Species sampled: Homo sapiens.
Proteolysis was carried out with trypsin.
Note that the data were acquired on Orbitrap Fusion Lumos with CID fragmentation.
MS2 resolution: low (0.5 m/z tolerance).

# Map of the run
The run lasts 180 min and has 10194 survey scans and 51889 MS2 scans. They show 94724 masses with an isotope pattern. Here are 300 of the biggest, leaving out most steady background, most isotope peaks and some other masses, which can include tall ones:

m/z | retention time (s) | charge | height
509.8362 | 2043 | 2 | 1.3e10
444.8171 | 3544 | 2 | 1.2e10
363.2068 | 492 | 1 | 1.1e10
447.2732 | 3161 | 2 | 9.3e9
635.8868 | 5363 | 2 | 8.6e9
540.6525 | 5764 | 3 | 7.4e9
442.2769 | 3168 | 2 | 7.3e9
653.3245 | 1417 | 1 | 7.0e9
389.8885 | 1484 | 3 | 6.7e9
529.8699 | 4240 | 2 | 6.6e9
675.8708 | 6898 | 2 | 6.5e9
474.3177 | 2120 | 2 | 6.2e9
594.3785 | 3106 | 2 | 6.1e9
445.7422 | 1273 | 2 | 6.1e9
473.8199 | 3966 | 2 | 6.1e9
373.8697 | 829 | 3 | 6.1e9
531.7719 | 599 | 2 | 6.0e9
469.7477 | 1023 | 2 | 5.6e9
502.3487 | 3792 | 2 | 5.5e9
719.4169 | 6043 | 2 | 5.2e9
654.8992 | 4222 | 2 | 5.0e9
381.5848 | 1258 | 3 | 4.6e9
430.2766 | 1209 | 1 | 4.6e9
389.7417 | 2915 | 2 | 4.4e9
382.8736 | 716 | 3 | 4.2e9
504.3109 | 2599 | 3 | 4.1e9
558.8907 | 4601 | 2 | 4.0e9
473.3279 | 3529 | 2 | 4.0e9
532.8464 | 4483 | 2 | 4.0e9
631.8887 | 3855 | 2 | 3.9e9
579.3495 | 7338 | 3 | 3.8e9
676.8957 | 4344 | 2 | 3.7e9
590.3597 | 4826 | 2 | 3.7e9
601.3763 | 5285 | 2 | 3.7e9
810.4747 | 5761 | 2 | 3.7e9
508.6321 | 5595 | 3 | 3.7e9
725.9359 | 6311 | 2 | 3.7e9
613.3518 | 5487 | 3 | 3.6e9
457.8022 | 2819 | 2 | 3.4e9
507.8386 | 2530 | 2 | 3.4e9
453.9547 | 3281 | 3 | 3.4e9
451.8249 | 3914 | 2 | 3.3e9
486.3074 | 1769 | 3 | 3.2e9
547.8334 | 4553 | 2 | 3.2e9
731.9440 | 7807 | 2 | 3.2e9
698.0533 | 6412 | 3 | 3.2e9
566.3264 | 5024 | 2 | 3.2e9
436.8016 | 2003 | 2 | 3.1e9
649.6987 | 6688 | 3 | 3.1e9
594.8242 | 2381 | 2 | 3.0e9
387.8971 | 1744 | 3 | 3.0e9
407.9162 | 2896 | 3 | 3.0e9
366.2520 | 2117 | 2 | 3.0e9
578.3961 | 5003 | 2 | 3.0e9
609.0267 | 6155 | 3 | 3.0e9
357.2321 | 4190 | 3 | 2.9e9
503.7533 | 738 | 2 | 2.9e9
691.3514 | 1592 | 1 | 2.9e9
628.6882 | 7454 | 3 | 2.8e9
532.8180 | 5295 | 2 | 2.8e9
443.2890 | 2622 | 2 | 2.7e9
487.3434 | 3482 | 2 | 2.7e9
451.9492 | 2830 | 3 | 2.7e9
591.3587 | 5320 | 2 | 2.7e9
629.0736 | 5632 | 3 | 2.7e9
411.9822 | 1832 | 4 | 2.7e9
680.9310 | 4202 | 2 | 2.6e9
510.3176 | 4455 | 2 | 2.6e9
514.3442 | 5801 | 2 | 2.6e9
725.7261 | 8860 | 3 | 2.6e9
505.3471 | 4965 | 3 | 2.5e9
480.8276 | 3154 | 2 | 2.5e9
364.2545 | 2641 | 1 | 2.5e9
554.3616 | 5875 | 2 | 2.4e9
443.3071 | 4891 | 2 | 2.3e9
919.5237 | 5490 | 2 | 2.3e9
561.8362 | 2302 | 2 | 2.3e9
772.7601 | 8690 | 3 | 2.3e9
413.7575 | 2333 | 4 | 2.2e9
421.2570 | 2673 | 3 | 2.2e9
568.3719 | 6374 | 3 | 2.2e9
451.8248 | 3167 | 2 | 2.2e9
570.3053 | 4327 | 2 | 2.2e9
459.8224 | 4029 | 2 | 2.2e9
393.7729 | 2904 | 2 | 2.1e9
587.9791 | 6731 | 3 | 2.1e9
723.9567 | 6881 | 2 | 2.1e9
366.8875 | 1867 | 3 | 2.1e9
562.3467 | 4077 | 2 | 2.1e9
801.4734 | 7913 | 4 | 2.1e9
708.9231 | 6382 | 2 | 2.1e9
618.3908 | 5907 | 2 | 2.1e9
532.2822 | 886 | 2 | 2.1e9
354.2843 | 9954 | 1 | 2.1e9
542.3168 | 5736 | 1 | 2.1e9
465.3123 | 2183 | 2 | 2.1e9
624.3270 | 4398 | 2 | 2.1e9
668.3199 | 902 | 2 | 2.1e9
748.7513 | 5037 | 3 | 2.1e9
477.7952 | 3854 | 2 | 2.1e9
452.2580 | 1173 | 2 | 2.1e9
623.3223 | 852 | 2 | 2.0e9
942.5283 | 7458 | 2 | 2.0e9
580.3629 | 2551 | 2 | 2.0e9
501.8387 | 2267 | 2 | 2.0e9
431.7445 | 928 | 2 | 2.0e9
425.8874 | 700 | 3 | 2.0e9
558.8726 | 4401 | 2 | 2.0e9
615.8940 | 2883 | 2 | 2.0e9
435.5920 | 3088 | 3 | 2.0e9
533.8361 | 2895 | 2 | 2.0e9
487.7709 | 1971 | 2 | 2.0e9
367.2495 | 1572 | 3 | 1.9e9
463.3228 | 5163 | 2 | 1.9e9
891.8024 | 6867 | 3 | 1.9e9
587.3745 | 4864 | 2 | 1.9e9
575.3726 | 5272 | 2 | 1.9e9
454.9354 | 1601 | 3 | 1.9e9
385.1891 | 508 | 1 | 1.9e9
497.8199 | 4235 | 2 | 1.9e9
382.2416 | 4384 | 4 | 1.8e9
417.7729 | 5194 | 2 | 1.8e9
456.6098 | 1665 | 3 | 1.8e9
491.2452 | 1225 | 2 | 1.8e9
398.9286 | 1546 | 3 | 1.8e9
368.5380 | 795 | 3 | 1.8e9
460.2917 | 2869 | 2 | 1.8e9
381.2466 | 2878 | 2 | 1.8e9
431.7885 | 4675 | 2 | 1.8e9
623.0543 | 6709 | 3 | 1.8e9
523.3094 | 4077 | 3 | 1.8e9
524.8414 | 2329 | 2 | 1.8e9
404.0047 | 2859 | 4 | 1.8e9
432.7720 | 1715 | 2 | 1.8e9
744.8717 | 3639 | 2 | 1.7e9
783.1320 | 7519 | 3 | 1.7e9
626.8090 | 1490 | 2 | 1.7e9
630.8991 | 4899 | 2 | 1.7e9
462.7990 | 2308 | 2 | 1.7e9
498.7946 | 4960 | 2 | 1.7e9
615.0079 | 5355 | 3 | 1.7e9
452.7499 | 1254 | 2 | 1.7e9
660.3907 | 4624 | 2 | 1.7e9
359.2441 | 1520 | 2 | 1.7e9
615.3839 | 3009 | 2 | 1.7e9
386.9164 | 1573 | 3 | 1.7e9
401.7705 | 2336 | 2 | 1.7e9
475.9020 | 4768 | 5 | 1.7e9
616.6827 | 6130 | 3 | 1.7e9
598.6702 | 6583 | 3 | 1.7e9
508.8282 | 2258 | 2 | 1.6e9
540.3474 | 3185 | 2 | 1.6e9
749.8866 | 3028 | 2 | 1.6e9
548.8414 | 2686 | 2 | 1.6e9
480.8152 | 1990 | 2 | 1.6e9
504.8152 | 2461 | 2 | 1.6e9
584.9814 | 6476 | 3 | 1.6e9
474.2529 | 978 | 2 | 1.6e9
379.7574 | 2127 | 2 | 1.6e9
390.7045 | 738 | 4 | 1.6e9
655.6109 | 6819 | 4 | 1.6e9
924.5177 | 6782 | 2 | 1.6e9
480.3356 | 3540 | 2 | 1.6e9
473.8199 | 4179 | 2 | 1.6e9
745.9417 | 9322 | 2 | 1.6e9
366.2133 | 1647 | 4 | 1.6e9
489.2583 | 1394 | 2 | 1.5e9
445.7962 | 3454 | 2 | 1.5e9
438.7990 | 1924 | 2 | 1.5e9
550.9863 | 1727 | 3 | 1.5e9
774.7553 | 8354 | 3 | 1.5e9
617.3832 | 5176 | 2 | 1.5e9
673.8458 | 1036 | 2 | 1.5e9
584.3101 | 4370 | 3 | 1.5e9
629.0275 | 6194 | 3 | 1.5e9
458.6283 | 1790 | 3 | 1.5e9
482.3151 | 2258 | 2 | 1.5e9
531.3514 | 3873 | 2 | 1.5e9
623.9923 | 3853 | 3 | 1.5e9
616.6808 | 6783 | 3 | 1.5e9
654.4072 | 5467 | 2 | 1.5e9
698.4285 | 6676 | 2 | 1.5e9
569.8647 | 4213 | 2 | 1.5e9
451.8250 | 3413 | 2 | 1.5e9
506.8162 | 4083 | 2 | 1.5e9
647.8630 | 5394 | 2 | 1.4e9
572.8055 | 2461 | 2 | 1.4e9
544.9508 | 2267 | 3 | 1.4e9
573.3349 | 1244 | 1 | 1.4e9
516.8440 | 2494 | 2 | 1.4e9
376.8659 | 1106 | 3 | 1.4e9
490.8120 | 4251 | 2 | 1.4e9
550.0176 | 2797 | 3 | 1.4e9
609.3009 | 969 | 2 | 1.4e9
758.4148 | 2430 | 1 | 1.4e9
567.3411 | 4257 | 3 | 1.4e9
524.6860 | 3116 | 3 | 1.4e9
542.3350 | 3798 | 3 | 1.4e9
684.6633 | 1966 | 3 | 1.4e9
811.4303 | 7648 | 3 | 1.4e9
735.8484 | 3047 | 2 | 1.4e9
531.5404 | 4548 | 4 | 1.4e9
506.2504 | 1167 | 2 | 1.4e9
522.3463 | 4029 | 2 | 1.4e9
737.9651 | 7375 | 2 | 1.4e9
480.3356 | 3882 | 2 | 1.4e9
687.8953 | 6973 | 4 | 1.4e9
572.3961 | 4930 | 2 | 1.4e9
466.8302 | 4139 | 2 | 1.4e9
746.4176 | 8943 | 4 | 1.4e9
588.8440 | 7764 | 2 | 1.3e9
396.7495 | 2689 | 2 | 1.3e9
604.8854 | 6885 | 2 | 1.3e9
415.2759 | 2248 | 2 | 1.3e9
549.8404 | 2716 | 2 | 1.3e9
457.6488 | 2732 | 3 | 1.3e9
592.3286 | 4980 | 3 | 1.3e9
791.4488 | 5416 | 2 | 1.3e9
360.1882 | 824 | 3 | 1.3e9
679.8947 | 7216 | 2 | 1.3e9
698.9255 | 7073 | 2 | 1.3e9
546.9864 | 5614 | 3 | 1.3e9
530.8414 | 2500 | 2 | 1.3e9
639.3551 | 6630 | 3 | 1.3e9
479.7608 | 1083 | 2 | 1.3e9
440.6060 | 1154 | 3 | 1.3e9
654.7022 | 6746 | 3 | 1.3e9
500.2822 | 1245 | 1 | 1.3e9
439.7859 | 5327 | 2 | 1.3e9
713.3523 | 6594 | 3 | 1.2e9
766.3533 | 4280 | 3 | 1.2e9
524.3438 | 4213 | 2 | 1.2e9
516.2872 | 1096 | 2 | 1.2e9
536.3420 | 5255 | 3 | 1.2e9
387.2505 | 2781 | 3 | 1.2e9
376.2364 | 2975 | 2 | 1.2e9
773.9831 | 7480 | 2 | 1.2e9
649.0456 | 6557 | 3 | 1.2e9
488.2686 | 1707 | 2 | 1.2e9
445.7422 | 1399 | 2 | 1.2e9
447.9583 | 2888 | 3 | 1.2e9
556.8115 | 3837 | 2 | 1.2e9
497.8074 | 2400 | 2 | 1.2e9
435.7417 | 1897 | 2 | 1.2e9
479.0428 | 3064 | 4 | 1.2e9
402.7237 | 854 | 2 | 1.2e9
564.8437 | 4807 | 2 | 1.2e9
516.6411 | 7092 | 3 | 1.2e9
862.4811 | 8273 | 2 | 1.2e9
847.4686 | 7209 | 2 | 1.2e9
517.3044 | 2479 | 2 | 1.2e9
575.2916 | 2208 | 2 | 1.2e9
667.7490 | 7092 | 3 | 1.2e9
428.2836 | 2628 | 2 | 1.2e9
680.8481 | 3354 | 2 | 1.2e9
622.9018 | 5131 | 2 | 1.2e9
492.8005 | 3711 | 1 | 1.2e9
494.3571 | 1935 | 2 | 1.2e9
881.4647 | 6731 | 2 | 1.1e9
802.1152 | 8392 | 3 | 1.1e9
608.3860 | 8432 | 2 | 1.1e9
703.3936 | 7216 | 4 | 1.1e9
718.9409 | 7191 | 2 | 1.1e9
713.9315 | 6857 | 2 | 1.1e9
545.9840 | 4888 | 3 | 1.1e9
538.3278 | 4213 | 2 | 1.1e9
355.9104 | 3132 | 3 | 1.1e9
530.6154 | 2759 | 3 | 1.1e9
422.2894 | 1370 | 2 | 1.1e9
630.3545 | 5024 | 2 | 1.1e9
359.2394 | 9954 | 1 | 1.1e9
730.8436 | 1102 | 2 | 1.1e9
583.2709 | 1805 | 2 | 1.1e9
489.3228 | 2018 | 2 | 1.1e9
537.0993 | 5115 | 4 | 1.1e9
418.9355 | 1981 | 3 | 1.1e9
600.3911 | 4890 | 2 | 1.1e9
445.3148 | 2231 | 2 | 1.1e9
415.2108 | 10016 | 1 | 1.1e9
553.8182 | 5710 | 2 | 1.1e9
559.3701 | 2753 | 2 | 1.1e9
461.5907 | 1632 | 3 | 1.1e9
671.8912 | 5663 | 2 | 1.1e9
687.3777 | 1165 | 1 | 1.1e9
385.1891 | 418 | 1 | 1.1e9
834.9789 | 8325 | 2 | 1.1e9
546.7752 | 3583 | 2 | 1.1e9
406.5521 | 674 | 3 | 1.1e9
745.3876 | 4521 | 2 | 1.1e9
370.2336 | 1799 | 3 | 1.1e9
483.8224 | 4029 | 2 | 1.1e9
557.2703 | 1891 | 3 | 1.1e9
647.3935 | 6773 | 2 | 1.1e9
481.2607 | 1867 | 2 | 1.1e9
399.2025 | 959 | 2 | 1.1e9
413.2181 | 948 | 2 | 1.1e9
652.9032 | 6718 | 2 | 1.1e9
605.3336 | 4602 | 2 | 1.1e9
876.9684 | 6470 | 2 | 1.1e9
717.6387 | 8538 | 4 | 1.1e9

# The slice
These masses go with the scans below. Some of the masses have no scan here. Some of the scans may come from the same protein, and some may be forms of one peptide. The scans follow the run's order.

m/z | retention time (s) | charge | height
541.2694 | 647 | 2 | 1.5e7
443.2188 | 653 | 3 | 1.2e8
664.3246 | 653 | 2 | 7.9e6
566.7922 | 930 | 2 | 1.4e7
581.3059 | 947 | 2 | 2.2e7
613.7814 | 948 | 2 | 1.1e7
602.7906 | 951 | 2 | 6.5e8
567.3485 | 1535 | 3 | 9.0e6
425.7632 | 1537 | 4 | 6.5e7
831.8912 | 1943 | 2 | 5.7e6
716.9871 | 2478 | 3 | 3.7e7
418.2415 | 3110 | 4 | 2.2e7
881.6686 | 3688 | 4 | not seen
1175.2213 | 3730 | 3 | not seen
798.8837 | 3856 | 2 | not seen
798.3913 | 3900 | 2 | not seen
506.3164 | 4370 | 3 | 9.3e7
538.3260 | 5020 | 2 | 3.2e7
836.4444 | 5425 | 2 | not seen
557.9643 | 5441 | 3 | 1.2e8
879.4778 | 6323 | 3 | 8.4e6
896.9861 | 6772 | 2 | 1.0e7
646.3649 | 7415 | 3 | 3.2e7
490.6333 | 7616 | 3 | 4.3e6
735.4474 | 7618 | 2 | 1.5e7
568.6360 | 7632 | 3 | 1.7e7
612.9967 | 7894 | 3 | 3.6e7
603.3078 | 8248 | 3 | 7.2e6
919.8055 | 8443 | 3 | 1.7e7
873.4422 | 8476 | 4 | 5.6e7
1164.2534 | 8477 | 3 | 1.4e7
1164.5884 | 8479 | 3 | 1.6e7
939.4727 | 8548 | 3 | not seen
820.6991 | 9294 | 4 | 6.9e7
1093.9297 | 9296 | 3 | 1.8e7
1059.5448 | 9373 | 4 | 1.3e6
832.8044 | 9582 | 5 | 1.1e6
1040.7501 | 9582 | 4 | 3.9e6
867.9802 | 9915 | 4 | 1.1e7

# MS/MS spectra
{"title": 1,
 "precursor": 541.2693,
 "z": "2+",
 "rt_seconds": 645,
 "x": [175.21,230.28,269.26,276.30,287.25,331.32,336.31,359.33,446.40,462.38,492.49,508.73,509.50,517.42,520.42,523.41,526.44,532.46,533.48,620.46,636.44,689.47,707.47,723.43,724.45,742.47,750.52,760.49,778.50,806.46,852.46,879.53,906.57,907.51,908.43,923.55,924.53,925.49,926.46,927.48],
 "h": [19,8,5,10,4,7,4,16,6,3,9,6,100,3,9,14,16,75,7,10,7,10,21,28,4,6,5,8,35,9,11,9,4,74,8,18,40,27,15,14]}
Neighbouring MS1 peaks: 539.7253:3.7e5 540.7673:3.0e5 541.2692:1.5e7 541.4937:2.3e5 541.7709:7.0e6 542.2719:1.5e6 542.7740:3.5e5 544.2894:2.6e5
ID: [+229.1629]-ESSSSAER
Estimated confidence: high, 99%
Identified fragments: y1+ = 175.21; y2-NH3+ = 287.25; a1+ = 331.32; b1+ = 359.33; b2+ = 446.40; y4+ = 462.38; precursor-H2O++ = 532.46; b4+ = 620.46; y6+ = 636.44; b5-H2O+ = 689.47; b5+ = 707.47; y7+ = 723.43; y7+ iso1 = 724.45; a6+ = 750.52; b6-H2O+ = 760.49; b6+ = 778.50; a7+ = 879.53; b7+ = 907.51; b7+ iso1 = 908.43

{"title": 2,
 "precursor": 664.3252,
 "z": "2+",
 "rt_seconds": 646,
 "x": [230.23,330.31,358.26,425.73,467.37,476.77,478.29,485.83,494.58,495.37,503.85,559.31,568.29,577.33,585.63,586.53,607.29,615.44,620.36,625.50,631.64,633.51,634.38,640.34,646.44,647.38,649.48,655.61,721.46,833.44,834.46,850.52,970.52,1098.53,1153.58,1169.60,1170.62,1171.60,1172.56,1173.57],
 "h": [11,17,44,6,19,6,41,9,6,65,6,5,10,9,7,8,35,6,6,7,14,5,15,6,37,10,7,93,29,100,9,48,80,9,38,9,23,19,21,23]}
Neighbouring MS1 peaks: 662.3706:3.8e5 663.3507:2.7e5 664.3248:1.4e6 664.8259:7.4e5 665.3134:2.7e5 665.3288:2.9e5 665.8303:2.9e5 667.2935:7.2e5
ID: [+229.1629]-QHPEESSER
Estimated confidence: high, 99%
Identified fragments: a1+ = 330.31; b1+ = 358.26; b5++ = 425.73; a2+ = 467.37; y8-H2O++ = 476.77; y4+ = 478.29; y8++ = 485.83; b2+ = 495.37; b7-H2O++ = 503.85; b8++ = 577.33; y5+ = 607.29; precursor-H2O++ = 655.61; b4+ = 721.46; y7+ = 833.44; y7+ iso1 = 834.46; b5+ = 850.52; y8+ = 970.52; b8+ = 1153.58

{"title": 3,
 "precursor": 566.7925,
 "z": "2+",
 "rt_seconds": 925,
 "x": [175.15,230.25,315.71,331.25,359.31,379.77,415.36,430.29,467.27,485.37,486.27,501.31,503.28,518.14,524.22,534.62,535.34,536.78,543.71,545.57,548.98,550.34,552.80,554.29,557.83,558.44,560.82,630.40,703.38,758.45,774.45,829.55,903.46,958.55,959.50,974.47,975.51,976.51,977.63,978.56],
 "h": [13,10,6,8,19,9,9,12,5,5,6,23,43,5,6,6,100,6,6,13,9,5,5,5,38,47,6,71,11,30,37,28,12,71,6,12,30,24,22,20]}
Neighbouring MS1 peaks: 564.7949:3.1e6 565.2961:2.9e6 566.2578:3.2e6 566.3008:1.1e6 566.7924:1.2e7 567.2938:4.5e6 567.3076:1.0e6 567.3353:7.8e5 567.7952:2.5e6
ID: [+229.1629]-EAAEQAER
Estimated confidence: high, 99%
Identified fragments: y1+ = 175.15; a1+ = 331.25; b1+ = 359.31; b2+ = 430.29; y4-H2O+ = 485.37; y4-NH3+ = 486.27; b3+ = 501.31; y4+ = 503.28; precursor-H2O++ = 557.83; b4+ = 630.40; y6+ = 703.38; b5+ = 758.45; y7+ = 774.45; b6+ = 829.55; b7+ = 958.55; b7+ iso1 = 959.50

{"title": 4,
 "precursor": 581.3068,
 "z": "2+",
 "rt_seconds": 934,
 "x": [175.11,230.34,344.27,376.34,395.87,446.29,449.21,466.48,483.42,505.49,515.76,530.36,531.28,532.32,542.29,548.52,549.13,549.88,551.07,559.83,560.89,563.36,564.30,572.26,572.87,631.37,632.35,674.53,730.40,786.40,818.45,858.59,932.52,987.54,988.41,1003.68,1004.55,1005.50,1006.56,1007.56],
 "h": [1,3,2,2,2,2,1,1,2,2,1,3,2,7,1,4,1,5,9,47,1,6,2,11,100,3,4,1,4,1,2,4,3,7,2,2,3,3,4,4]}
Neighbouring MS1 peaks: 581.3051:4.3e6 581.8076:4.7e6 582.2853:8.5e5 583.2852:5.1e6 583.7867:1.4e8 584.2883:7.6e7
ID: [+229.1629]-NGETVQER
Estimated confidence: high, 99%
Identified fragments: y1+ = 175.11; b1+ = 344.27; b3+ = 530.36; precursor-H2O++ = 572.26; b4+ = 631.37; y5+ = 632.35; b5+ = 730.40; y7+ = 818.45; b6+ = 858.59; b7+ = 987.54; b7+ iso1 = 988.41

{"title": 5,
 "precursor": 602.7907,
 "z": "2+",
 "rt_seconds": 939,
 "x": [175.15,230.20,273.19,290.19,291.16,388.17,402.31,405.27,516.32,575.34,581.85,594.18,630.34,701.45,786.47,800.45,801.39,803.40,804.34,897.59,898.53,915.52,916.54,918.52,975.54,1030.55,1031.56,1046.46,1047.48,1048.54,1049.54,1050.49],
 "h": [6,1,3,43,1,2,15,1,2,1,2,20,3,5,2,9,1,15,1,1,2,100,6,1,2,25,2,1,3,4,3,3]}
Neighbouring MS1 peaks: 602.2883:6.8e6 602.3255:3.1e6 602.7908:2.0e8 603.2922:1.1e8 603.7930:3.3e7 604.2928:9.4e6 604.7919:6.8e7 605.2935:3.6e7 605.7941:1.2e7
ID: [+229.1629]-GDNNAVDDR
Estimated confidence: high, 99%
Identified fragments: y1+ = 175.15; y2-NH3+ = 273.19; y2+ = 290.19; y3-NH3+ = 388.17; b2+ = 402.31; y3+ = 405.27; b3+ = 516.32; precursor-H2O++ = 594.18; b4+ = 630.34; b5+ = 701.45; b6+ = 800.45; b6+ iso1 = 801.39; y7+ = 803.40; y7+ iso1 = 804.34; b7-NH3+ = 898.53; b7+ = 915.52; b7+ iso1 = 916.54; b8+ = 1030.55; b8+ iso1 = 1031.56

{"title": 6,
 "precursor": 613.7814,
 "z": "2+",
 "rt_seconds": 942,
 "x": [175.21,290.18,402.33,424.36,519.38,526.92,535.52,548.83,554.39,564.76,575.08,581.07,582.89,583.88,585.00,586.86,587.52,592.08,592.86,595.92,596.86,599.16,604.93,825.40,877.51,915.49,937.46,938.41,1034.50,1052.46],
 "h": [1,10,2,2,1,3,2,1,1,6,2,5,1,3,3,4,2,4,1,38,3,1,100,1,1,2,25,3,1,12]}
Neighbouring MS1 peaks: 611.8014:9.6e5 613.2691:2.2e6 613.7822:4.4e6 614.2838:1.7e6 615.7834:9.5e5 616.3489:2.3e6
Compared with scan 5, the neutral mass is about 21.98 Da heavier. Shared peaks include that scan's y2+. Shifted by that mass: that scan's b7+ to 937.46, b8+ to 1052.46.
ID: [+229.1629]-GDNNAVDDR and a sodium ion in place of a proton (+21.982 Da), position not fixed by the fragments
Estimated confidence: fairly high, 90%
Identified fragments: y2+ = 290.18; y7++ = 402.33; precursor-H2O++ = 604.93; b7+ = 937.46; b7+ iso1 = 938.41; b8-H2O+ = 1034.50; b8+ = 1052.46

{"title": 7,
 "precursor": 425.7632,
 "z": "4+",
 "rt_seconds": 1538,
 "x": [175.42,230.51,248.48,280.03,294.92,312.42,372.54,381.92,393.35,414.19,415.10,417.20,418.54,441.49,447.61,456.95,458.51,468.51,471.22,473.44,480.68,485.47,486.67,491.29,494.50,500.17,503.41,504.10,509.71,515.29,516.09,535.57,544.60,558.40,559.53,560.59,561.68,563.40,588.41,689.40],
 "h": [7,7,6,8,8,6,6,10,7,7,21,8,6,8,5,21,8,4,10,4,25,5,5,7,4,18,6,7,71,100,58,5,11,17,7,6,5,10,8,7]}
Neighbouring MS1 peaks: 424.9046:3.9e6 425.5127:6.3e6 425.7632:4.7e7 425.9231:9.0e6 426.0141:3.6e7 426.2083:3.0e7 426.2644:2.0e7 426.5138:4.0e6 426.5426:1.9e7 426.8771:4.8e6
ID: [+229.1629]-RVQATK[+229.1629]PQASR
Estimated confidence: fairly high, 95%
Identified fragments: b6+++ = 381.92; b5++ = 393.35; b8+++ = 456.95; y6++ = 458.51; b9+++ = 480.68; b2+ = 485.47; b10+++ = 509.71; y8++ = 544.60; y5+ = 558.40; y5+ iso1 = 559.53

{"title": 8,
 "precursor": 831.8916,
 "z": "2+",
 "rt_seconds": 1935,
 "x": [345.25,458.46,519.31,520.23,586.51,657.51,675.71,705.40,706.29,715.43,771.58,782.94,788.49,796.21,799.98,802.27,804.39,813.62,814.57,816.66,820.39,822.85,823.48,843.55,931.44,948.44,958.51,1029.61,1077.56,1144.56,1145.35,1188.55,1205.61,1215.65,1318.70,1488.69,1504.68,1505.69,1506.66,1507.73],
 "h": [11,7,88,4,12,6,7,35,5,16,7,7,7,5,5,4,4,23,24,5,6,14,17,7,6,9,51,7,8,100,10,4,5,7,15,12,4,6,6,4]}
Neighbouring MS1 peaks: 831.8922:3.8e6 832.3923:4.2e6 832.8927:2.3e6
ID: [+229.1629]-DLQEQDADAGSER
Estimated confidence: high, 99%
Identified fragments: b1+ = 345.25; b2+ = 458.46; y5+ = 519.31; y5+ iso1 = 520.23; b3+ = 586.51; y7+ = 705.40; y7+ iso1 = 706.29; b4+ = 715.43; y8-H2O+ = 802.27; y8+ = 820.39; precursor-H2O++ = 822.85; b5+ = 843.55; y9-NH3+ = 931.44; y9+ = 948.44; b6+ = 958.51; b7+ = 1029.61; y10+ = 1077.56; b8+ = 1144.56; y11-NH3+ = 1188.55; y11+ = 1205.61; b9+ = 1215.65; y12+ = 1318.70; b12+ = 1488.69

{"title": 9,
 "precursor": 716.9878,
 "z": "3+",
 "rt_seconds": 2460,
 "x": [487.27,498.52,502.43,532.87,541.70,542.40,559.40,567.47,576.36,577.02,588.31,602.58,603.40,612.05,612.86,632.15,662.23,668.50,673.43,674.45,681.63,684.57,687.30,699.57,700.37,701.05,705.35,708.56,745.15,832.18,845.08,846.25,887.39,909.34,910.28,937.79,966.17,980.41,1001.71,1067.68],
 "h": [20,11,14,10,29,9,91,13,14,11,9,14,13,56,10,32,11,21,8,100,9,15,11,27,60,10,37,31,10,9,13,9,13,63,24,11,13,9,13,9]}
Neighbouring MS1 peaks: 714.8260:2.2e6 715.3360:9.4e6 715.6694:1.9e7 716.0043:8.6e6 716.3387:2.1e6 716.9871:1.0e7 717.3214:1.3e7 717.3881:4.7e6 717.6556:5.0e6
ID: [+229.1629]-AADPPAENSSAPEAEQGGAE, carrying a sodium ion in place of a proton (+21.982 Da) at an undetermined site
Estimated confidence: low, 40%
Identified fragments: b3+ = 487.27; b10-H2O++ = 576.36; b11-H2O++ = 612.05; b13++ = 745.15; b15++ = 845.08; y9+ = 909.34; y9+ iso1 = 910.28; b17++ = 937.79; b18++ = 966.17; y10+ = 980.41; b19++ = 1001.71

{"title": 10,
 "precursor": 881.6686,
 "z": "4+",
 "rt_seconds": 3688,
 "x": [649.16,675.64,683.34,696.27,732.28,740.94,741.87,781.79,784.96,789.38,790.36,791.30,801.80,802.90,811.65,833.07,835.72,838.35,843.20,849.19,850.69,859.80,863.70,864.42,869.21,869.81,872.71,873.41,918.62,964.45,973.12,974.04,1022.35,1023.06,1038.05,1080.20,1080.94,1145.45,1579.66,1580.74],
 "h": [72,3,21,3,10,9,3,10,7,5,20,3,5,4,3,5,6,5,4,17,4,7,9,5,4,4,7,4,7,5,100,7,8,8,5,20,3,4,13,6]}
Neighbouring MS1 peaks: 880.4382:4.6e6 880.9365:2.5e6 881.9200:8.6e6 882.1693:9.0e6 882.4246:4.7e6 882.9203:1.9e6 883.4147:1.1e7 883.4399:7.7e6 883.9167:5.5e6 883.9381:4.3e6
ID: [+229.1629]-GSSEQAESDNMDVPPEDDSK[+229.1629]EGAGEQK[+229.1629]
Estimated confidence: fairly high, 90%
Identified fragments: y14+++ = 649.16; b11++ = 683.34; b12++ = 740.94; b13-H2O++ or b13-NH3++ = 781.79; b6+ = 789.38; b13++ = 790.36; y11++ = 811.65; b7+ = 918.62; y14++ = 973.12; y16++ = 1080.20; y17++ = 1145.45; b13+ = 1579.66; b13+ iso1 = 1580.74

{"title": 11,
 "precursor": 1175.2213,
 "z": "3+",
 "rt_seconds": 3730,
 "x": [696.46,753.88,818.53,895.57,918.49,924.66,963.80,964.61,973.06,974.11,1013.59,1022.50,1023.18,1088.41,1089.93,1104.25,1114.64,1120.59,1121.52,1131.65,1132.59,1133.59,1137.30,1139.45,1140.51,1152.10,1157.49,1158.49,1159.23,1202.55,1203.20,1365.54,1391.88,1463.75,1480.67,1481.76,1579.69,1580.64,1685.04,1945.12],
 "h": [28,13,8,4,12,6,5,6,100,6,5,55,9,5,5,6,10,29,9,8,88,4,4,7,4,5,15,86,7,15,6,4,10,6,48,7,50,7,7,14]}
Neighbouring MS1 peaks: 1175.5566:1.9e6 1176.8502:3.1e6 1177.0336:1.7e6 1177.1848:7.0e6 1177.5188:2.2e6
Same neutral mass as scan 10, in a different charge state. Shared peaks include that scan's b7+, b13+ and y14++.
ID: [+229.1629]-GSSEQAESDNMDVPPEDDSK[+229.1629]EGAGEQK[+229.1629]
Estimated confidence: fairly high, 90%
Identified fragments: y9++ = 696.46; y10++ = 753.88; y6+ = 818.53; b7+ = 918.49; y13++ = 924.66; y14++ = 973.06; y15-H2O++ = 1013.59; y15++ = 1022.50; b9+ = 1120.59; b9+ iso1 = 1121.52; y18++ = 1202.55; b11+ = 1365.54; y9+ = 1391.88; b12-NH3+ = 1463.75; b12+ = 1480.67; b12+ iso1 = 1481.76; b13+ = 1579.69; b13+ iso1 = 1580.64; y14+ = 1945.12

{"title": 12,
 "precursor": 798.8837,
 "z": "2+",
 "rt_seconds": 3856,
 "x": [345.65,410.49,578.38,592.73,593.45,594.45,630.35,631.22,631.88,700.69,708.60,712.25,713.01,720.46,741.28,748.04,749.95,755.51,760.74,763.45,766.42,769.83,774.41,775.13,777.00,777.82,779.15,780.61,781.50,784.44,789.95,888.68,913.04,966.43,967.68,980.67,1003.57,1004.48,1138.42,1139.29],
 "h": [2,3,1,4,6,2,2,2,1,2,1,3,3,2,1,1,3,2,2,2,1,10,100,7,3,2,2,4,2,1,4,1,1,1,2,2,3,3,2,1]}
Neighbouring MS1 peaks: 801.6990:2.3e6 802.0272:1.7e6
ID: unknown

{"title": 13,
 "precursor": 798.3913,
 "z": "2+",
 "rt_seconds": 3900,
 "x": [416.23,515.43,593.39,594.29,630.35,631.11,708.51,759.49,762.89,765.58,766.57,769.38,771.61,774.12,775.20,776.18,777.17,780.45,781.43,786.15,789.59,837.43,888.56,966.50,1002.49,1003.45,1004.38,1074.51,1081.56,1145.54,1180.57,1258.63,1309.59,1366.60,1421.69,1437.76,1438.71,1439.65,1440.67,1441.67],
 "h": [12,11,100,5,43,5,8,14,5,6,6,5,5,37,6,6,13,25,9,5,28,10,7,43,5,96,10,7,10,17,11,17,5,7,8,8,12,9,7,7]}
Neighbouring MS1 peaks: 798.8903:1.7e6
ID: [+229.1629]-GEVDEEDAALYR
Estimated confidence: high, 99%
Identified fragments: b2+ = 416.23; b3+ = 515.43; y5+ = 593.39; y5+ iso1 = 594.29; b4+ = 630.35; y6+ = 708.51; b5+ = 759.49; precursor-H2O++ = 789.59; y7+ = 837.43; b6+ = 888.56; y8+ = 966.50; b7+ = 1003.45; b7+ iso1 = 1004.38; b8+ = 1074.51; y9+ = 1081.56; b9+ = 1145.54; y10+ = 1180.57; b10+ = 1258.63; y11+ = 1309.59; b11+ = 1421.69

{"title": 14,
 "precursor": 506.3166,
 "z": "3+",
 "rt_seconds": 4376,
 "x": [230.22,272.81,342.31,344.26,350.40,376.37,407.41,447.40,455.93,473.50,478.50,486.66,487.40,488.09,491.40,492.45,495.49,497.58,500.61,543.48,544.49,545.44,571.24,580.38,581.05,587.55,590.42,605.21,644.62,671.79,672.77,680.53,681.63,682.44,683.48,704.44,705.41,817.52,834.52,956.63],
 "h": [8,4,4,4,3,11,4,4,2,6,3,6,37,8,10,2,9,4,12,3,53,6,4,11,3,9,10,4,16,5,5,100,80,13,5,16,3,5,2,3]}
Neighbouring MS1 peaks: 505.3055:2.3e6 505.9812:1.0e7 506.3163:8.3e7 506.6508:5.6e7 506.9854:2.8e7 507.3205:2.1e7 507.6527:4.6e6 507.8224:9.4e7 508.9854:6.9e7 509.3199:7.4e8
ID: [+229.1629]-NFVNIRPAK[+229.1629]
Estimated confidence: high, 99%
Identified fragments: y3++ = 272.81; b1+ = 344.26; y1+ = 376.37; y5++ = 407.41; y2+ = 447.40; b6-H2O++ = 478.50; b6++ = 487.40; b2+ = 491.40; b2+ iso1 = 492.45; precursor-H2O+++ = 500.61; y3+ = 544.49; y3+ iso1 = 545.44; y8++ = 587.55; b3+ = 590.42; b4+ = 704.44; b4+ iso1 = 705.41; b5+ = 817.52; b6-NH3+ = 956.63

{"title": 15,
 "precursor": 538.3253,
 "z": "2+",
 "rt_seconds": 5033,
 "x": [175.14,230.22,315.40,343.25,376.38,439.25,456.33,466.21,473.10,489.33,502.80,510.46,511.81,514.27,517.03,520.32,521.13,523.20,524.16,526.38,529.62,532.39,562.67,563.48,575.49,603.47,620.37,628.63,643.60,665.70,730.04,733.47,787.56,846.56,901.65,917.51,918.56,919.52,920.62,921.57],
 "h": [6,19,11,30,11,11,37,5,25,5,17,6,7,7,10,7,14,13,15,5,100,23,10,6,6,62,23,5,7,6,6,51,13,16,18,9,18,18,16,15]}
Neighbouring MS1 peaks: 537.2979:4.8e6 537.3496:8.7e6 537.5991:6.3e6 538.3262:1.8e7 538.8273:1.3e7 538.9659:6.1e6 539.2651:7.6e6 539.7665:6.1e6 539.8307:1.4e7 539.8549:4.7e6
ID: [+229.1629]-LLFPSNR
Estimated confidence: high, 99%
Identified fragments: y1+ = 175.14; a1+ = 315.40; b1+ = 343.25; y3+ = 376.38; b2+ = 456.33; precursor-H2O++ = 529.62; a3+ = 575.49; b3+ = 603.47; y5+ = 620.37; y6+ = 733.47; b5+ = 787.56; b6+ = 901.65

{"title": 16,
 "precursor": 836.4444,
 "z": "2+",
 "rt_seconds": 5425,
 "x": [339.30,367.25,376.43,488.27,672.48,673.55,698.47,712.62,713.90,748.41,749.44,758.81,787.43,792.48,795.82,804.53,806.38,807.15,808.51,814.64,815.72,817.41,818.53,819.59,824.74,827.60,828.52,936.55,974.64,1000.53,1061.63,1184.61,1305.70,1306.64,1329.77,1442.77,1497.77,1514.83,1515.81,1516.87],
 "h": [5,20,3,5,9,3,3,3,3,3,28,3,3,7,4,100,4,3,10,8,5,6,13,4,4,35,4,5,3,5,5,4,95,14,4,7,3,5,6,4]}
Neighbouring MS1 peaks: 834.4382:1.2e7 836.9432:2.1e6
ID: [+229.1629]-HPFSFPLENQAR
Estimated confidence: high, 99%
Identified fragments: a1+ = 339.30; b1+ = 367.25; y4+ = 488.27; b4+ = 698.47; b10++ = 713.90; b11++ = 749.44; a5+ = 817.41; y8+ = 974.64; y9+ = 1061.63; b8+ = 1184.61; y11+ = 1305.70; y11+ iso1 = 1306.64; b11+ = 1497.77

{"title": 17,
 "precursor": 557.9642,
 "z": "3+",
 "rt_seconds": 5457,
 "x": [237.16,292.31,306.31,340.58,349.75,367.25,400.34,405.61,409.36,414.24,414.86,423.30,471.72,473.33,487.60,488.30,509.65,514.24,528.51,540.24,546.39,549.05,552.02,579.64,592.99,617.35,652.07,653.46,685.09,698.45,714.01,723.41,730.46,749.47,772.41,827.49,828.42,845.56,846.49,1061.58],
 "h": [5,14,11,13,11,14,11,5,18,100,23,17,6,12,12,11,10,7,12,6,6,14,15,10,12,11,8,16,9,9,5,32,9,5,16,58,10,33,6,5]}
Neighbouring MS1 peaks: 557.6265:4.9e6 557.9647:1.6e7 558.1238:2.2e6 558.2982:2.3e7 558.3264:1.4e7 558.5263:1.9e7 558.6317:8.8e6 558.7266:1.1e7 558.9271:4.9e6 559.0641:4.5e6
The same neutral mass as scan 16, in a different charge state. Recurring here: that scan's b1+, b4+, b10++, b11++, y4+ and y9+.
ID: [+229.1629]-HPFSFPLENQAR
Estimated confidence: high, 99%
Identified fragments: b3++ = 306.31; b4++ = 349.75; b1+ = 367.25; y7++ = 414.24; b5++ = 423.30; b6++ = 471.72; y8++ = 487.60; y4+ = 488.30; b7++ = 528.51; precursor-H2O+++ = 552.02; b8++ = 592.99; y5+ = 617.35; y11++ = 653.46; b4+ = 698.45; b10++ = 714.01; y6+ = 730.46; b11++ = 749.47; y7+ = 827.49; y7+ iso1 = 828.42; b5+ = 845.56; b5+ iso1 = 846.49; y9+ = 1061.58

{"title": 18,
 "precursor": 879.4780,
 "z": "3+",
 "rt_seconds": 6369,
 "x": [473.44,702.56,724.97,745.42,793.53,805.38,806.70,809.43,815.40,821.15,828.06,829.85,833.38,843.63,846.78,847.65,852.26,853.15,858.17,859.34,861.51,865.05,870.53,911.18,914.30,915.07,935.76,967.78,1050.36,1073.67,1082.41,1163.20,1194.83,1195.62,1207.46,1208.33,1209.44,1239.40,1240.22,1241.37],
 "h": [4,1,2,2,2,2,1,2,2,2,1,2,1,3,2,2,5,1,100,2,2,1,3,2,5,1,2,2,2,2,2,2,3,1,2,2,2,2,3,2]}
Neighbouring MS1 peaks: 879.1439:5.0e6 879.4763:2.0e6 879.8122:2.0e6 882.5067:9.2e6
ID: unknown

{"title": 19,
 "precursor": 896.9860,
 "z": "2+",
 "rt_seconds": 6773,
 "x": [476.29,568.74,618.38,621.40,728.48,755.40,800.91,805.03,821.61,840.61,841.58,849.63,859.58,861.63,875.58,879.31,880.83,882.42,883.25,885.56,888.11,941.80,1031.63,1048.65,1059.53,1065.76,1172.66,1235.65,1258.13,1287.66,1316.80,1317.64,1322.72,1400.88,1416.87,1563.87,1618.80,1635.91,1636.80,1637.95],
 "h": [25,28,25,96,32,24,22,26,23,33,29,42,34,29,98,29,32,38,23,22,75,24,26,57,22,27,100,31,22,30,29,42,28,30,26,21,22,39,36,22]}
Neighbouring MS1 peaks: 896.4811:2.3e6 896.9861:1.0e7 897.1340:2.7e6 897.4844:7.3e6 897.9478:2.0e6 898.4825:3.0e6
ID: [+229.1629]-LQSGILVC[+57.0215]TDVMAR via the M+1 peak
Estimated confidence: very low, 35%
Other possibilities: [+229.1629]-QLM[+15.9949]QERAEEGK[+229.1629] [very low, 5%]
Another sequence also explains some of the peaks.
Identified fragments (best match): y4+ = 476.29; b5+ = 728.48; b10+ = 1316.80

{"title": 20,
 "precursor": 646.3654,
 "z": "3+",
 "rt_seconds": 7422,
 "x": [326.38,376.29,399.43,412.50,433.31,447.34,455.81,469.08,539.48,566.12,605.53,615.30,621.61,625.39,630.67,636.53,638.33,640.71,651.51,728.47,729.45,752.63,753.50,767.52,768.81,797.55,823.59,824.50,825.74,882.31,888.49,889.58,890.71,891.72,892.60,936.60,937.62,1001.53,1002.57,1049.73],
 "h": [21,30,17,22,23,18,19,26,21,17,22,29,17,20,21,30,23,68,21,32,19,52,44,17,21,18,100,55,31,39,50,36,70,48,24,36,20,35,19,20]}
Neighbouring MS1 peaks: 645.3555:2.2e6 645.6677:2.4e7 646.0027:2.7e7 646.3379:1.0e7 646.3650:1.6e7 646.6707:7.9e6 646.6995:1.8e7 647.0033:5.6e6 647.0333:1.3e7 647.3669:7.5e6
ID: [+229.1629]-AQEGLC[+57.0215]LIGDHLLLR
Estimated confidence: high, 99%
Identified fragments: y5++ = 326.38; y7++ = 412.50; y8++ = 469.08; y10++ = 605.53; b4+ = 615.30; precursor-H2O+++ = 640.71; y5+ = 651.51; b5+ = 728.47; b5+ iso1 = 729.45; b12++ = 768.81; y7+ = 823.59; y7+ iso1 = 824.50; b14++ = 882.31; b6+ = 888.49; b6+ iso1 = 889.58; y8+ = 936.60; y8+ iso1 = 937.62; b7+ = 1001.53; b7+ iso1 = 1002.57; y9+ = 1049.73

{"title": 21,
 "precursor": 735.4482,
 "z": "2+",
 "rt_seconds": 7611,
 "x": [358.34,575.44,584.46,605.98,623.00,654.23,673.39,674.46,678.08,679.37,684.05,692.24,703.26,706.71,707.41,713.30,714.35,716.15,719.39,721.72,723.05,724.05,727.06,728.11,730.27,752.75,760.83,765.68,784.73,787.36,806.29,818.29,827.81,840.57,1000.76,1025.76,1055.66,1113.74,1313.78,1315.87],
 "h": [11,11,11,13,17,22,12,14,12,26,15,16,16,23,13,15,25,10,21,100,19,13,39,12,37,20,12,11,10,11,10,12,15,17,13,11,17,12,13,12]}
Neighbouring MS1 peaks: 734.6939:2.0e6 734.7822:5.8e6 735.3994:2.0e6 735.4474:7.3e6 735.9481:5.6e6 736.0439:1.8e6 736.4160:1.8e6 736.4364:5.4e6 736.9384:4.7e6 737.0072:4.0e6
ID: [+229.1629]-QLLELVELQR
Estimated confidence: fairly high, 90%
Identified fragments: b1+ = 358.34; b3+ = 584.46; b4+ = 713.30

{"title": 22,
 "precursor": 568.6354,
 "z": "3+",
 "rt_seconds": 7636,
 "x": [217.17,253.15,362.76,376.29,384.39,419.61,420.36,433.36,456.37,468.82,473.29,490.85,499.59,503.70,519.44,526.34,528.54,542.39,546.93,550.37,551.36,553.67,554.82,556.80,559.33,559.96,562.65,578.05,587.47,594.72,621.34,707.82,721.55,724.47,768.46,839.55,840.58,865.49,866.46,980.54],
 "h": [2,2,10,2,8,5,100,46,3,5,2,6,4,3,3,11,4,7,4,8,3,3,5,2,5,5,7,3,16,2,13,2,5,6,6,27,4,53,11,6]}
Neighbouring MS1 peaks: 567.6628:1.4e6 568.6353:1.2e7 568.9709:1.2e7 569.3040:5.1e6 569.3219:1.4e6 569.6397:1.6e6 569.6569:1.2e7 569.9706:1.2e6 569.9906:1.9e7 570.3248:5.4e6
ID: [+229.1629]-IIMHDPFAMRPF
Estimated confidence: high, 99%
Identified fragments: b4++ = 362.76; b5++ = 420.36; y7++ = 433.36; b2+ = 456.37; b6++ = 468.82; y8++ = 490.85; b7++ = 542.39; y4+ = 550.37; y4+ iso1 = 551.36; b8++ = 578.05; b3+ = 587.47; y5+ = 621.34; b10++ = 721.55; b4+ = 724.47; y6+ = 768.46; b5+ = 839.55; b5+ iso1 = 840.58; y7+ = 865.49; y7+ iso1 = 866.46; y8+ = 980.54

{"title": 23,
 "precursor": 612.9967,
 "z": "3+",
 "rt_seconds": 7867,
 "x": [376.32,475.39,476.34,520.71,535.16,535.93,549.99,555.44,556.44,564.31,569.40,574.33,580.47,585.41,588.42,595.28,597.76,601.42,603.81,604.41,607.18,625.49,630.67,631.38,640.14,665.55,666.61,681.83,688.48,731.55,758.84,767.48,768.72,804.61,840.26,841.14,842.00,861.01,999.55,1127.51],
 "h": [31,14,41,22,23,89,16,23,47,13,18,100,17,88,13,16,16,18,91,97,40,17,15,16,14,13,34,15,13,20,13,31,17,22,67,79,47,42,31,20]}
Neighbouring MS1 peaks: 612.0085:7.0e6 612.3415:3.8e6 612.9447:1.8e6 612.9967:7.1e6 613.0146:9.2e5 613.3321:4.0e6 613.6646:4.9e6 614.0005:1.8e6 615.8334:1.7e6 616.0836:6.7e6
ID: unassigned

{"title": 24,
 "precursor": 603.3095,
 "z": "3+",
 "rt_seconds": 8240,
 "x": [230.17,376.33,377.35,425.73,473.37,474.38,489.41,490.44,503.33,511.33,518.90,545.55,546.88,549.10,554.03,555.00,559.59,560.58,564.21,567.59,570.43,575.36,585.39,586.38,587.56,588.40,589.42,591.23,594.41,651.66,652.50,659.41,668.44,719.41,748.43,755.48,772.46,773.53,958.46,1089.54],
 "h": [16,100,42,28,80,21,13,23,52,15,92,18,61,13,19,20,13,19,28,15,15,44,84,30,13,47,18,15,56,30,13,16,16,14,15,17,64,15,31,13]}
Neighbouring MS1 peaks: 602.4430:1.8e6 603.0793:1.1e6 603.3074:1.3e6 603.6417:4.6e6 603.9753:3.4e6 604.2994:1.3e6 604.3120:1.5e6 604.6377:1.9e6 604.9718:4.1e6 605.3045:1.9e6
ID: MNTLQAIWMMDPK[+229.1629]
Estimated confidence: high, 99%
Identified fragments: y1+ = 376.33; y5++ = 425.73; y2+ = 473.37; y2+ iso1 = 474.38; y6++ = 518.90; b9++ = 545.55; y3-H2O+ = 570.43; y7++ = 575.36; y3+ = 588.40; y3+ iso1 = 589.42; b6+ = 659.41; b11++ = 668.44; y4+ = 719.41; b7+ = 772.46; b7+ iso1 = 773.53; b8+ = 958.46; b9+ = 1089.54

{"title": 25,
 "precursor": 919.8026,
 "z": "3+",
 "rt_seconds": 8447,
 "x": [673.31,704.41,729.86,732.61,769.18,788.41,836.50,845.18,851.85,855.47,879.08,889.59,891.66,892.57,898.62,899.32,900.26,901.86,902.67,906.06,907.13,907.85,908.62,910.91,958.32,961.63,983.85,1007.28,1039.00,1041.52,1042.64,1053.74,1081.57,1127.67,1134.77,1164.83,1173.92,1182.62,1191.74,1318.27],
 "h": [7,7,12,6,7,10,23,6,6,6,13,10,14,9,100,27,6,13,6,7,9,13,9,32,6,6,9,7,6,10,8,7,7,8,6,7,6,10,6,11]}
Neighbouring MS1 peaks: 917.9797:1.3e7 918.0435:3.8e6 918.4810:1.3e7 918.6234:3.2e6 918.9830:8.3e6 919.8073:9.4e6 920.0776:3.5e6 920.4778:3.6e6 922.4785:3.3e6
ID: [+229.1629]-AM[+15.9949]FLQPDLDSLVDFSTNNQK[+229.1629]
Estimated confidence: low, 45%
Identified fragments: b10-H2O++ = 673.31; b11-H2O++ = 729.86; b12++ = 788.41; b5+ = 836.50; y13++ = 855.47; b14-H2O++ = 910.91; y15++ = 961.63; b18++ = 1127.67; y8+ = 1182.62; b19++ = 1191.74

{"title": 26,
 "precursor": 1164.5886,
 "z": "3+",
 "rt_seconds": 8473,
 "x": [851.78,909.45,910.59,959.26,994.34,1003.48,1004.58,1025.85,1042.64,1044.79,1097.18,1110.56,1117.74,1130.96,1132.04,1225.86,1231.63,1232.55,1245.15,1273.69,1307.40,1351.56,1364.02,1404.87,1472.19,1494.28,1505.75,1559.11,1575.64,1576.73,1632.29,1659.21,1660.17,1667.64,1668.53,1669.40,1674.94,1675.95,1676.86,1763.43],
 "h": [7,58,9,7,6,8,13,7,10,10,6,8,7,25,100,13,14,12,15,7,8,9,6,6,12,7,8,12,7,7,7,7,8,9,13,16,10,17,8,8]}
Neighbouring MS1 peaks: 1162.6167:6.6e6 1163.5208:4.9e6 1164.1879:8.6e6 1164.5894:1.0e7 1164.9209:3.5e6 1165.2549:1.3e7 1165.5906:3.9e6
ID: [+229.1629]-C[+57.0215]C[+57.0215]PGSPDIDK[+229.1629]LDVATMTEYLN[+0.9840]FEK[+229.1629]
Estimated confidence: low, 45%
Other possibilities: [+229.1629]-C[+57.0215]C[+57.0215]PGSPDIDK[+229.1629]LDVATMTEYLNFEK[+229.1629] via the M+1 peak [low, 45%]
Deamidation and a 13C precursor both add about 1 Da.
Identified fragments (best match): b11++ = 851.78; b12++ = 909.45; b14++ = 994.34; b7+ = 1003.48; b15++ = 1044.79; y15++ = 1130.96; b9+ = 1231.63; b9+ iso1 = 1232.55; y17++ = 1245.15; y8+ = 1273.69; y19++ = 1351.56; y9+ = 1404.87; y22++ = 1472.19; b22++ = 1494.28; y10+ = 1505.75; b23++ = 1559.11; y11+ = 1576.73; y12+ = 1675.95; y12+ iso1 = 1676.86

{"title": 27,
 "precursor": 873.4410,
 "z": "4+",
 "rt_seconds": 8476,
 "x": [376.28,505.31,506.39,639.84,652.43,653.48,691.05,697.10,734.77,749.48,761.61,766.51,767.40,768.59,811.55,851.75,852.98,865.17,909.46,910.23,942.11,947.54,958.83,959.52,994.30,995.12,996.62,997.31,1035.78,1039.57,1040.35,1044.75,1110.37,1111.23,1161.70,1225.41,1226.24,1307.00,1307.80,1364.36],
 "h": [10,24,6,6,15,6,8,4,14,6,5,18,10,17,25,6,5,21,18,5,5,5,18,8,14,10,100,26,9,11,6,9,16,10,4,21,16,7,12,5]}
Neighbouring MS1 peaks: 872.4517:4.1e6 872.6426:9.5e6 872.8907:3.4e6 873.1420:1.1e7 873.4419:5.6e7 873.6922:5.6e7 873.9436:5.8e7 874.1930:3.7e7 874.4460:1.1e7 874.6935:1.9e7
ID: [+229.1629]-C[+57.0215]C[+57.0215]PGSPDIDK[+229.1629]LDVATMTEYLNFEK[+229.1629]
Estimated confidence: fairly high, 90%
Identified fragments: y1+ = 376.28; y2+ = 505.31; y2+ iso1 = 506.39; y3+ = 652.43; y3+ iso1 = 653.48; y4-NH3+ = 749.48; y4+ = 766.51; y4+ iso1 = 767.40; b11++ = 851.75; b13++ = 958.83; b14++ = 994.30; b15-H2O++ = 1035.78; b15++ = 1044.75; b16++ = 1110.37; b18++ = 1225.41; b19++ = 1307.00

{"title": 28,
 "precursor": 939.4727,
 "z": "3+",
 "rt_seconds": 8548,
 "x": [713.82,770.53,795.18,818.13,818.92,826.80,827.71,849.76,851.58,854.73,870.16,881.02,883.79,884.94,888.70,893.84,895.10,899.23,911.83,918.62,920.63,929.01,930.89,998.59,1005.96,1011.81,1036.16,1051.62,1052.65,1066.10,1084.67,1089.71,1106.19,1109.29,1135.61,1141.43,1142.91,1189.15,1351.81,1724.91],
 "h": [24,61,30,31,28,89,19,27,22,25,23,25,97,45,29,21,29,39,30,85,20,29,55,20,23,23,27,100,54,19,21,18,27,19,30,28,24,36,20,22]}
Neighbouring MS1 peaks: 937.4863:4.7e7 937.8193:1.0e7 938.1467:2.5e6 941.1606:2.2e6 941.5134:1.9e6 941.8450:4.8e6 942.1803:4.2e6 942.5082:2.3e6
ID: [+229.1629]-EESTAASETTEGSQGDSK[+229.1629]N[+0.9840]AK[+229.1629] via the M+1 peak
Estimated confidence: very low, 15%
Other possibilities: [+229.1629]-EESTAASETTEGSQ[+0.9840]GDSK[+229.1629]NAK[+229.1629] via the M+1 peak [very low, 10%]
Identified fragments (best match): b9+ = 1135.61

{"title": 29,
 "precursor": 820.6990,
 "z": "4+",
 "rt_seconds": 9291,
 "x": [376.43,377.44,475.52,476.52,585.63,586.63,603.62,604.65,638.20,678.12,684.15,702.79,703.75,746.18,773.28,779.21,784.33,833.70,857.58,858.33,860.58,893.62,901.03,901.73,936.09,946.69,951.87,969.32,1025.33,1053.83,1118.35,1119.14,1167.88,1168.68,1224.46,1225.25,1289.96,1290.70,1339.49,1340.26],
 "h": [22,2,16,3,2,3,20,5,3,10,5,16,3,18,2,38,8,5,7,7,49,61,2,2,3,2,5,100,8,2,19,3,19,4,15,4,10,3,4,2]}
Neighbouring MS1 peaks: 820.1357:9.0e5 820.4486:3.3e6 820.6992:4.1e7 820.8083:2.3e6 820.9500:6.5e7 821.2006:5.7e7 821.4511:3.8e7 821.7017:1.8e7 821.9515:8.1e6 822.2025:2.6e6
ID: [+229.1629]-TTEQDLK[+229.1629]EYFSTFGEVLMVQVK[+229.1629]
Estimated confidence: high, 99%
Identified fragments: y1+ = 376.43; y1+ iso1 = 377.44; y2+ = 475.52; y2+ iso1 = 476.52; y3-H2O+ = 585.63; y3-NH3+ = 586.63; y3+ = 603.62; y3+ iso1 = 604.65; b7++ = 638.20; b8++ or y4+ = 702.79; y12++ or b9++ = 784.33; y5+ = 833.70; y6+ = 946.69; b12++ = 951.87; b13++ = 1025.33; b15++ = 1118.35; b16++ = 1167.88; b17++ = 1224.46; b18++ = 1289.96; b19++ = 1339.49

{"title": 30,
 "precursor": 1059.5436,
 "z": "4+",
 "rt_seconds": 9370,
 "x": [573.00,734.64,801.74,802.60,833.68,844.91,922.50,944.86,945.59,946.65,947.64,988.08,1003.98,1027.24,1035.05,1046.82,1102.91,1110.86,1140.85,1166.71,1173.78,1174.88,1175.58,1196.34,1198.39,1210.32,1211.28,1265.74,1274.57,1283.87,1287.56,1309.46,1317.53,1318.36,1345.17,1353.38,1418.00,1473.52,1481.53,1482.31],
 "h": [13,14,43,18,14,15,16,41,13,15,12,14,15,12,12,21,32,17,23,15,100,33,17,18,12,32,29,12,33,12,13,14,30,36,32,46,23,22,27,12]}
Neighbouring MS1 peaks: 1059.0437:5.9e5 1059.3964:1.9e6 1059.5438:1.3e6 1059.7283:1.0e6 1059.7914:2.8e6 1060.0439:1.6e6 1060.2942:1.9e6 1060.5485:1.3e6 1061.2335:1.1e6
ID: [+229.1629]-YLEVVLNTLQQASQAQVDK[+229.1629]SDYDM[+15.9949]VDYLNELR
Estimated confidence: fairly high, 90%
Identified fragments: b4+ = 734.64; b5+ = 833.68; y7+ = 922.50; b6+ = 946.65; y23+++ = 988.08; y16++ = 1110.86; y18++ = 1210.32; y19++ or b9+ = 1274.57; y10+ = 1283.87; y20++ = 1317.53; y21++ = 1353.38; y23++ = 1481.53

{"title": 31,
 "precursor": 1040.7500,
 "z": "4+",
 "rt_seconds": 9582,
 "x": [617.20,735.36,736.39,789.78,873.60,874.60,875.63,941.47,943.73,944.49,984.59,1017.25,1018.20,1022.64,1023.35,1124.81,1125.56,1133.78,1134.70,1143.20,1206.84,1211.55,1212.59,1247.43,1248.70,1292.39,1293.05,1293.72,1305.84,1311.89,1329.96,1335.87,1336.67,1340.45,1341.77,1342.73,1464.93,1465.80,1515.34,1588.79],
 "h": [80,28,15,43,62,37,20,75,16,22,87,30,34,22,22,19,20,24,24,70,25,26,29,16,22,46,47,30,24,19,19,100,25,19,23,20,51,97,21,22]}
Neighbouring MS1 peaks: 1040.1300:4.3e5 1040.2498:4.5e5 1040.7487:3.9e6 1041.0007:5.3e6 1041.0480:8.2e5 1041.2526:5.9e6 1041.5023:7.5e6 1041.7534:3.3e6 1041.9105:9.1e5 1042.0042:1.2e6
ID: [+229.1629]-C[+57.0215]TEDMTEDELREFFSQYGDVMDVFIPK[+229.1629]PFR
Estimated confidence: fairly high, 90%
Identified fragments: y8++ = 617.20; b4+ = 735.36; b4+ iso1 = 736.39; y11++ = 789.78; y5+ = 873.60; y5+ iso1 = 874.60; b13++ = 943.73; b14++ = 1017.25; b16++ = 1124.81; y7+ = 1133.78; b8+ = 1211.55; b19++ = 1292.39; b9+ = 1340.45; b20++ = 1341.77; b22++ = 1464.93

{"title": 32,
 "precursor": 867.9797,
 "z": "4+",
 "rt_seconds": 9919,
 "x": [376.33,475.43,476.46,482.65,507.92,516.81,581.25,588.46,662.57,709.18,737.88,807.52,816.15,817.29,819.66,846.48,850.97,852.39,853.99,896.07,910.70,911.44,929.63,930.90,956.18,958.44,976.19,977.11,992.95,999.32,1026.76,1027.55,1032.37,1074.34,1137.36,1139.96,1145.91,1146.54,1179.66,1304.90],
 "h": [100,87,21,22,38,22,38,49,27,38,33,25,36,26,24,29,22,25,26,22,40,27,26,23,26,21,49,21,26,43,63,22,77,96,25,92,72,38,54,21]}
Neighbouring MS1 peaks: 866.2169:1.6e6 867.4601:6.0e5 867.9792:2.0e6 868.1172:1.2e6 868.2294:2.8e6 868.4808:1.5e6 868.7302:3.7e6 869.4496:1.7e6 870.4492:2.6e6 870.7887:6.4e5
ID: [+229.1629]-ALTFAETSEPVVYSLITLLEEESEIVK[+229.1629]
Estimated confidence: fairly high, 90%
Identified fragments: y1+ = 376.33; y2+ = 475.43; y2+ iso1 = 476.46; y3+ = 588.46; b4+ = 662.57; b13++ = 819.66; b14-H2O++ = 853.99; b15-H2O++ = 910.70; b16++ = 976.19; b17++ = 1026.76; b18-H2O++ = 1074.34; b19++ = 1139.96; y18++ = 1145.91; b9+ = 1179.66

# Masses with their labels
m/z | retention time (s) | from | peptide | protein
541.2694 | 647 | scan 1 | [+229.1629]-ESSSSAER | TNS3
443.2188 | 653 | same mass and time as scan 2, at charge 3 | [+229.1629]-QHPEESSER | TJP1
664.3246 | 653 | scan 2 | [+229.1629]-QHPEESSER | TJP1
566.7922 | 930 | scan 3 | [+229.1629]-EAAEQAER | SMARCE1
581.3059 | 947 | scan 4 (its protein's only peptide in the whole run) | [+229.1629]-NGETVQER | CDH3 (rests on one peptide)
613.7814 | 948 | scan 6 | [+229.1629]-GDNNAVDDR and a sodium ion in place of a proton (+21.982 Da), position not fixed by the fragments | SEC11A (or a close relative)
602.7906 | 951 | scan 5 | [+229.1629]-GDNNAVDDR | SEC11A (or a close relative)
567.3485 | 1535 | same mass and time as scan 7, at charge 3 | [+229.1629]-RVQATK[+229.1629]PQASR | FTSJ3
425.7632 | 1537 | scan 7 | [+229.1629]-RVQATK[+229.1629]PQASR | FTSJ3
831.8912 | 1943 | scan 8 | [+229.1629]-DLQEQDADAGSER | DHX57
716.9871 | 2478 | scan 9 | [+229.1629]-AADPPAENSSAPEAEQGGAE plus a sodium ion in place of a proton (+21.982 Da), site not determined (only a guess) | YBX1, if the peptide is right
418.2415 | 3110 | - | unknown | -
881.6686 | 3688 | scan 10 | [+229.1629]-GSSEQAESDNMDVPPEDDSK[+229.1629]EGAGEQK[+229.1629] | ILF3
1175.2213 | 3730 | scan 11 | [+229.1629]-GSSEQAESDNMDVPPEDDSK[+229.1629]EGAGEQK[+229.1629] | ILF3
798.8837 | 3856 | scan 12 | unknown | -
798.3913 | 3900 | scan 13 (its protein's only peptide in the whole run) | [+229.1629]-GEVDEEDAALYR | RIC8A (rests on one peptide)
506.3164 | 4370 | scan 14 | [+229.1629]-NFVNIRPAK[+229.1629] | OAS3
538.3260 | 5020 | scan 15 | [+229.1629]-LLFPSNR | HELZ2
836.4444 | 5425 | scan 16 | [+229.1629]-HPFSFPLENQAR | MYBBP1A
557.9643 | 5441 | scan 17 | [+229.1629]-HPFSFPLENQAR | MYBBP1A
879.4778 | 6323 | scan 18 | unknown | -
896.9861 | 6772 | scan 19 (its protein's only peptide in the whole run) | [+229.1629]-LQSGILVC[+57.0215]TDVMAR via the M+1 peak (only a guess) | DDX55, if the peptide is right (rests on one peptide)
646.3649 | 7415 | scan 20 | [+229.1629]-AQEGLC[+57.0215]LIGDHLLLR | HELZ2
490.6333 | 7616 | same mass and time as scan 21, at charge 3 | [+229.1629]-QLLELVELQR | HELZ2
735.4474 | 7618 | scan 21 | [+229.1629]-QLLELVELQR | HELZ2
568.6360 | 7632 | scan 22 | [+229.1629]-IIMHDPFAMRPF | PCK2 (or a close relative)
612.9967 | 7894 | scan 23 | unknown | -
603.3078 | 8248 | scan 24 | MNTLQAIWMMDPK[+229.1629] | TRAP1
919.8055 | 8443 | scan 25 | [+229.1629]-AM[+15.9949]FLQPDLDSLVDFSTNNQK[+229.1629] (only a guess) | MYBBP1A, if the peptide is right
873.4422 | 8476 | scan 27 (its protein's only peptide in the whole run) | [+229.1629]-C[+57.0215]C[+57.0215]PGSPDIDK[+229.1629]LDVATMTEYLNFEK[+229.1629] | ESRP1 (rests on one peptide)
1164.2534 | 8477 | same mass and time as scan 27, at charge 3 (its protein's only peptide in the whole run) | [+229.1629]-C[+57.0215]C[+57.0215]PGSPDIDK[+229.1629]LDVATMTEYLNFEK[+229.1629] | ESRP1 (rests on one peptide)
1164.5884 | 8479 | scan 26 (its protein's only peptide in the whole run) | [+229.1629]-C[+57.0215]C[+57.0215]PGSPDIDK[+229.1629]LDVATMTEYLN[+0.9840]FEK[+229.1629] (uncertain) | ESRP1 (rests on one peptide)
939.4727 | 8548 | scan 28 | [+229.1629]-EESTAASETTEGSQGDSK[+229.1629]N[+0.9840]AK[+229.1629] via the M+1 peak (only a guess) | CREBBP, if the peptide is right
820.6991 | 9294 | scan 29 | [+229.1629]-TTEQDLK[+229.1629]EYFSTFGEVLMVQVK[+229.1629] | TARDBP
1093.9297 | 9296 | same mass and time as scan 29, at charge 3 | [+229.1629]-TTEQDLK[+229.1629]EYFSTFGEVLMVQVK[+229.1629] | TARDBP
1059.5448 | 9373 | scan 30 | [+229.1629]-YLEVVLNTLQQASQAQVDK[+229.1629]SDYDM[+15.9949]VDYLNELR | KPNB1
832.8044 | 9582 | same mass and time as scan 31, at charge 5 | [+229.1629]-C[+57.0215]TEDMTEDELREFFSQYGDVMDVFIPK[+229.1629]PFR | TARDBP
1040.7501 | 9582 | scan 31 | [+229.1629]-C[+57.0215]TEDMTEDELREFFSQYGDVMDVFIPK[+229.1629]PFR | TARDBP
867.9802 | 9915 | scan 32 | [+229.1629]-ALTFAETSEPVVYSLITLLEEESEIVK[+229.1629] | DHX57

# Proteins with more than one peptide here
- Scans 8 and 32: 2 peptides of Putative ATP-dependent RNA helicase DHX57 (DHX57, Q6P158). These scans cover residues 117-129 and 397-423 of its 1386 residues.
- Scans 15, 20 and 21: 3 peptides of 3'-5' exoribonuclease HELZ2 (HELZ2, Q9BYK8). These scans cover residues 2003-2009, 2077-2086 and 2848-2862 of its 2896 residues.
- Scans 29 and 31: 2 peptides of TAR DNA-binding protein 43 (TARDBP, Q13148). These scans cover residues 115-136 and 198-227 of its 414 residues.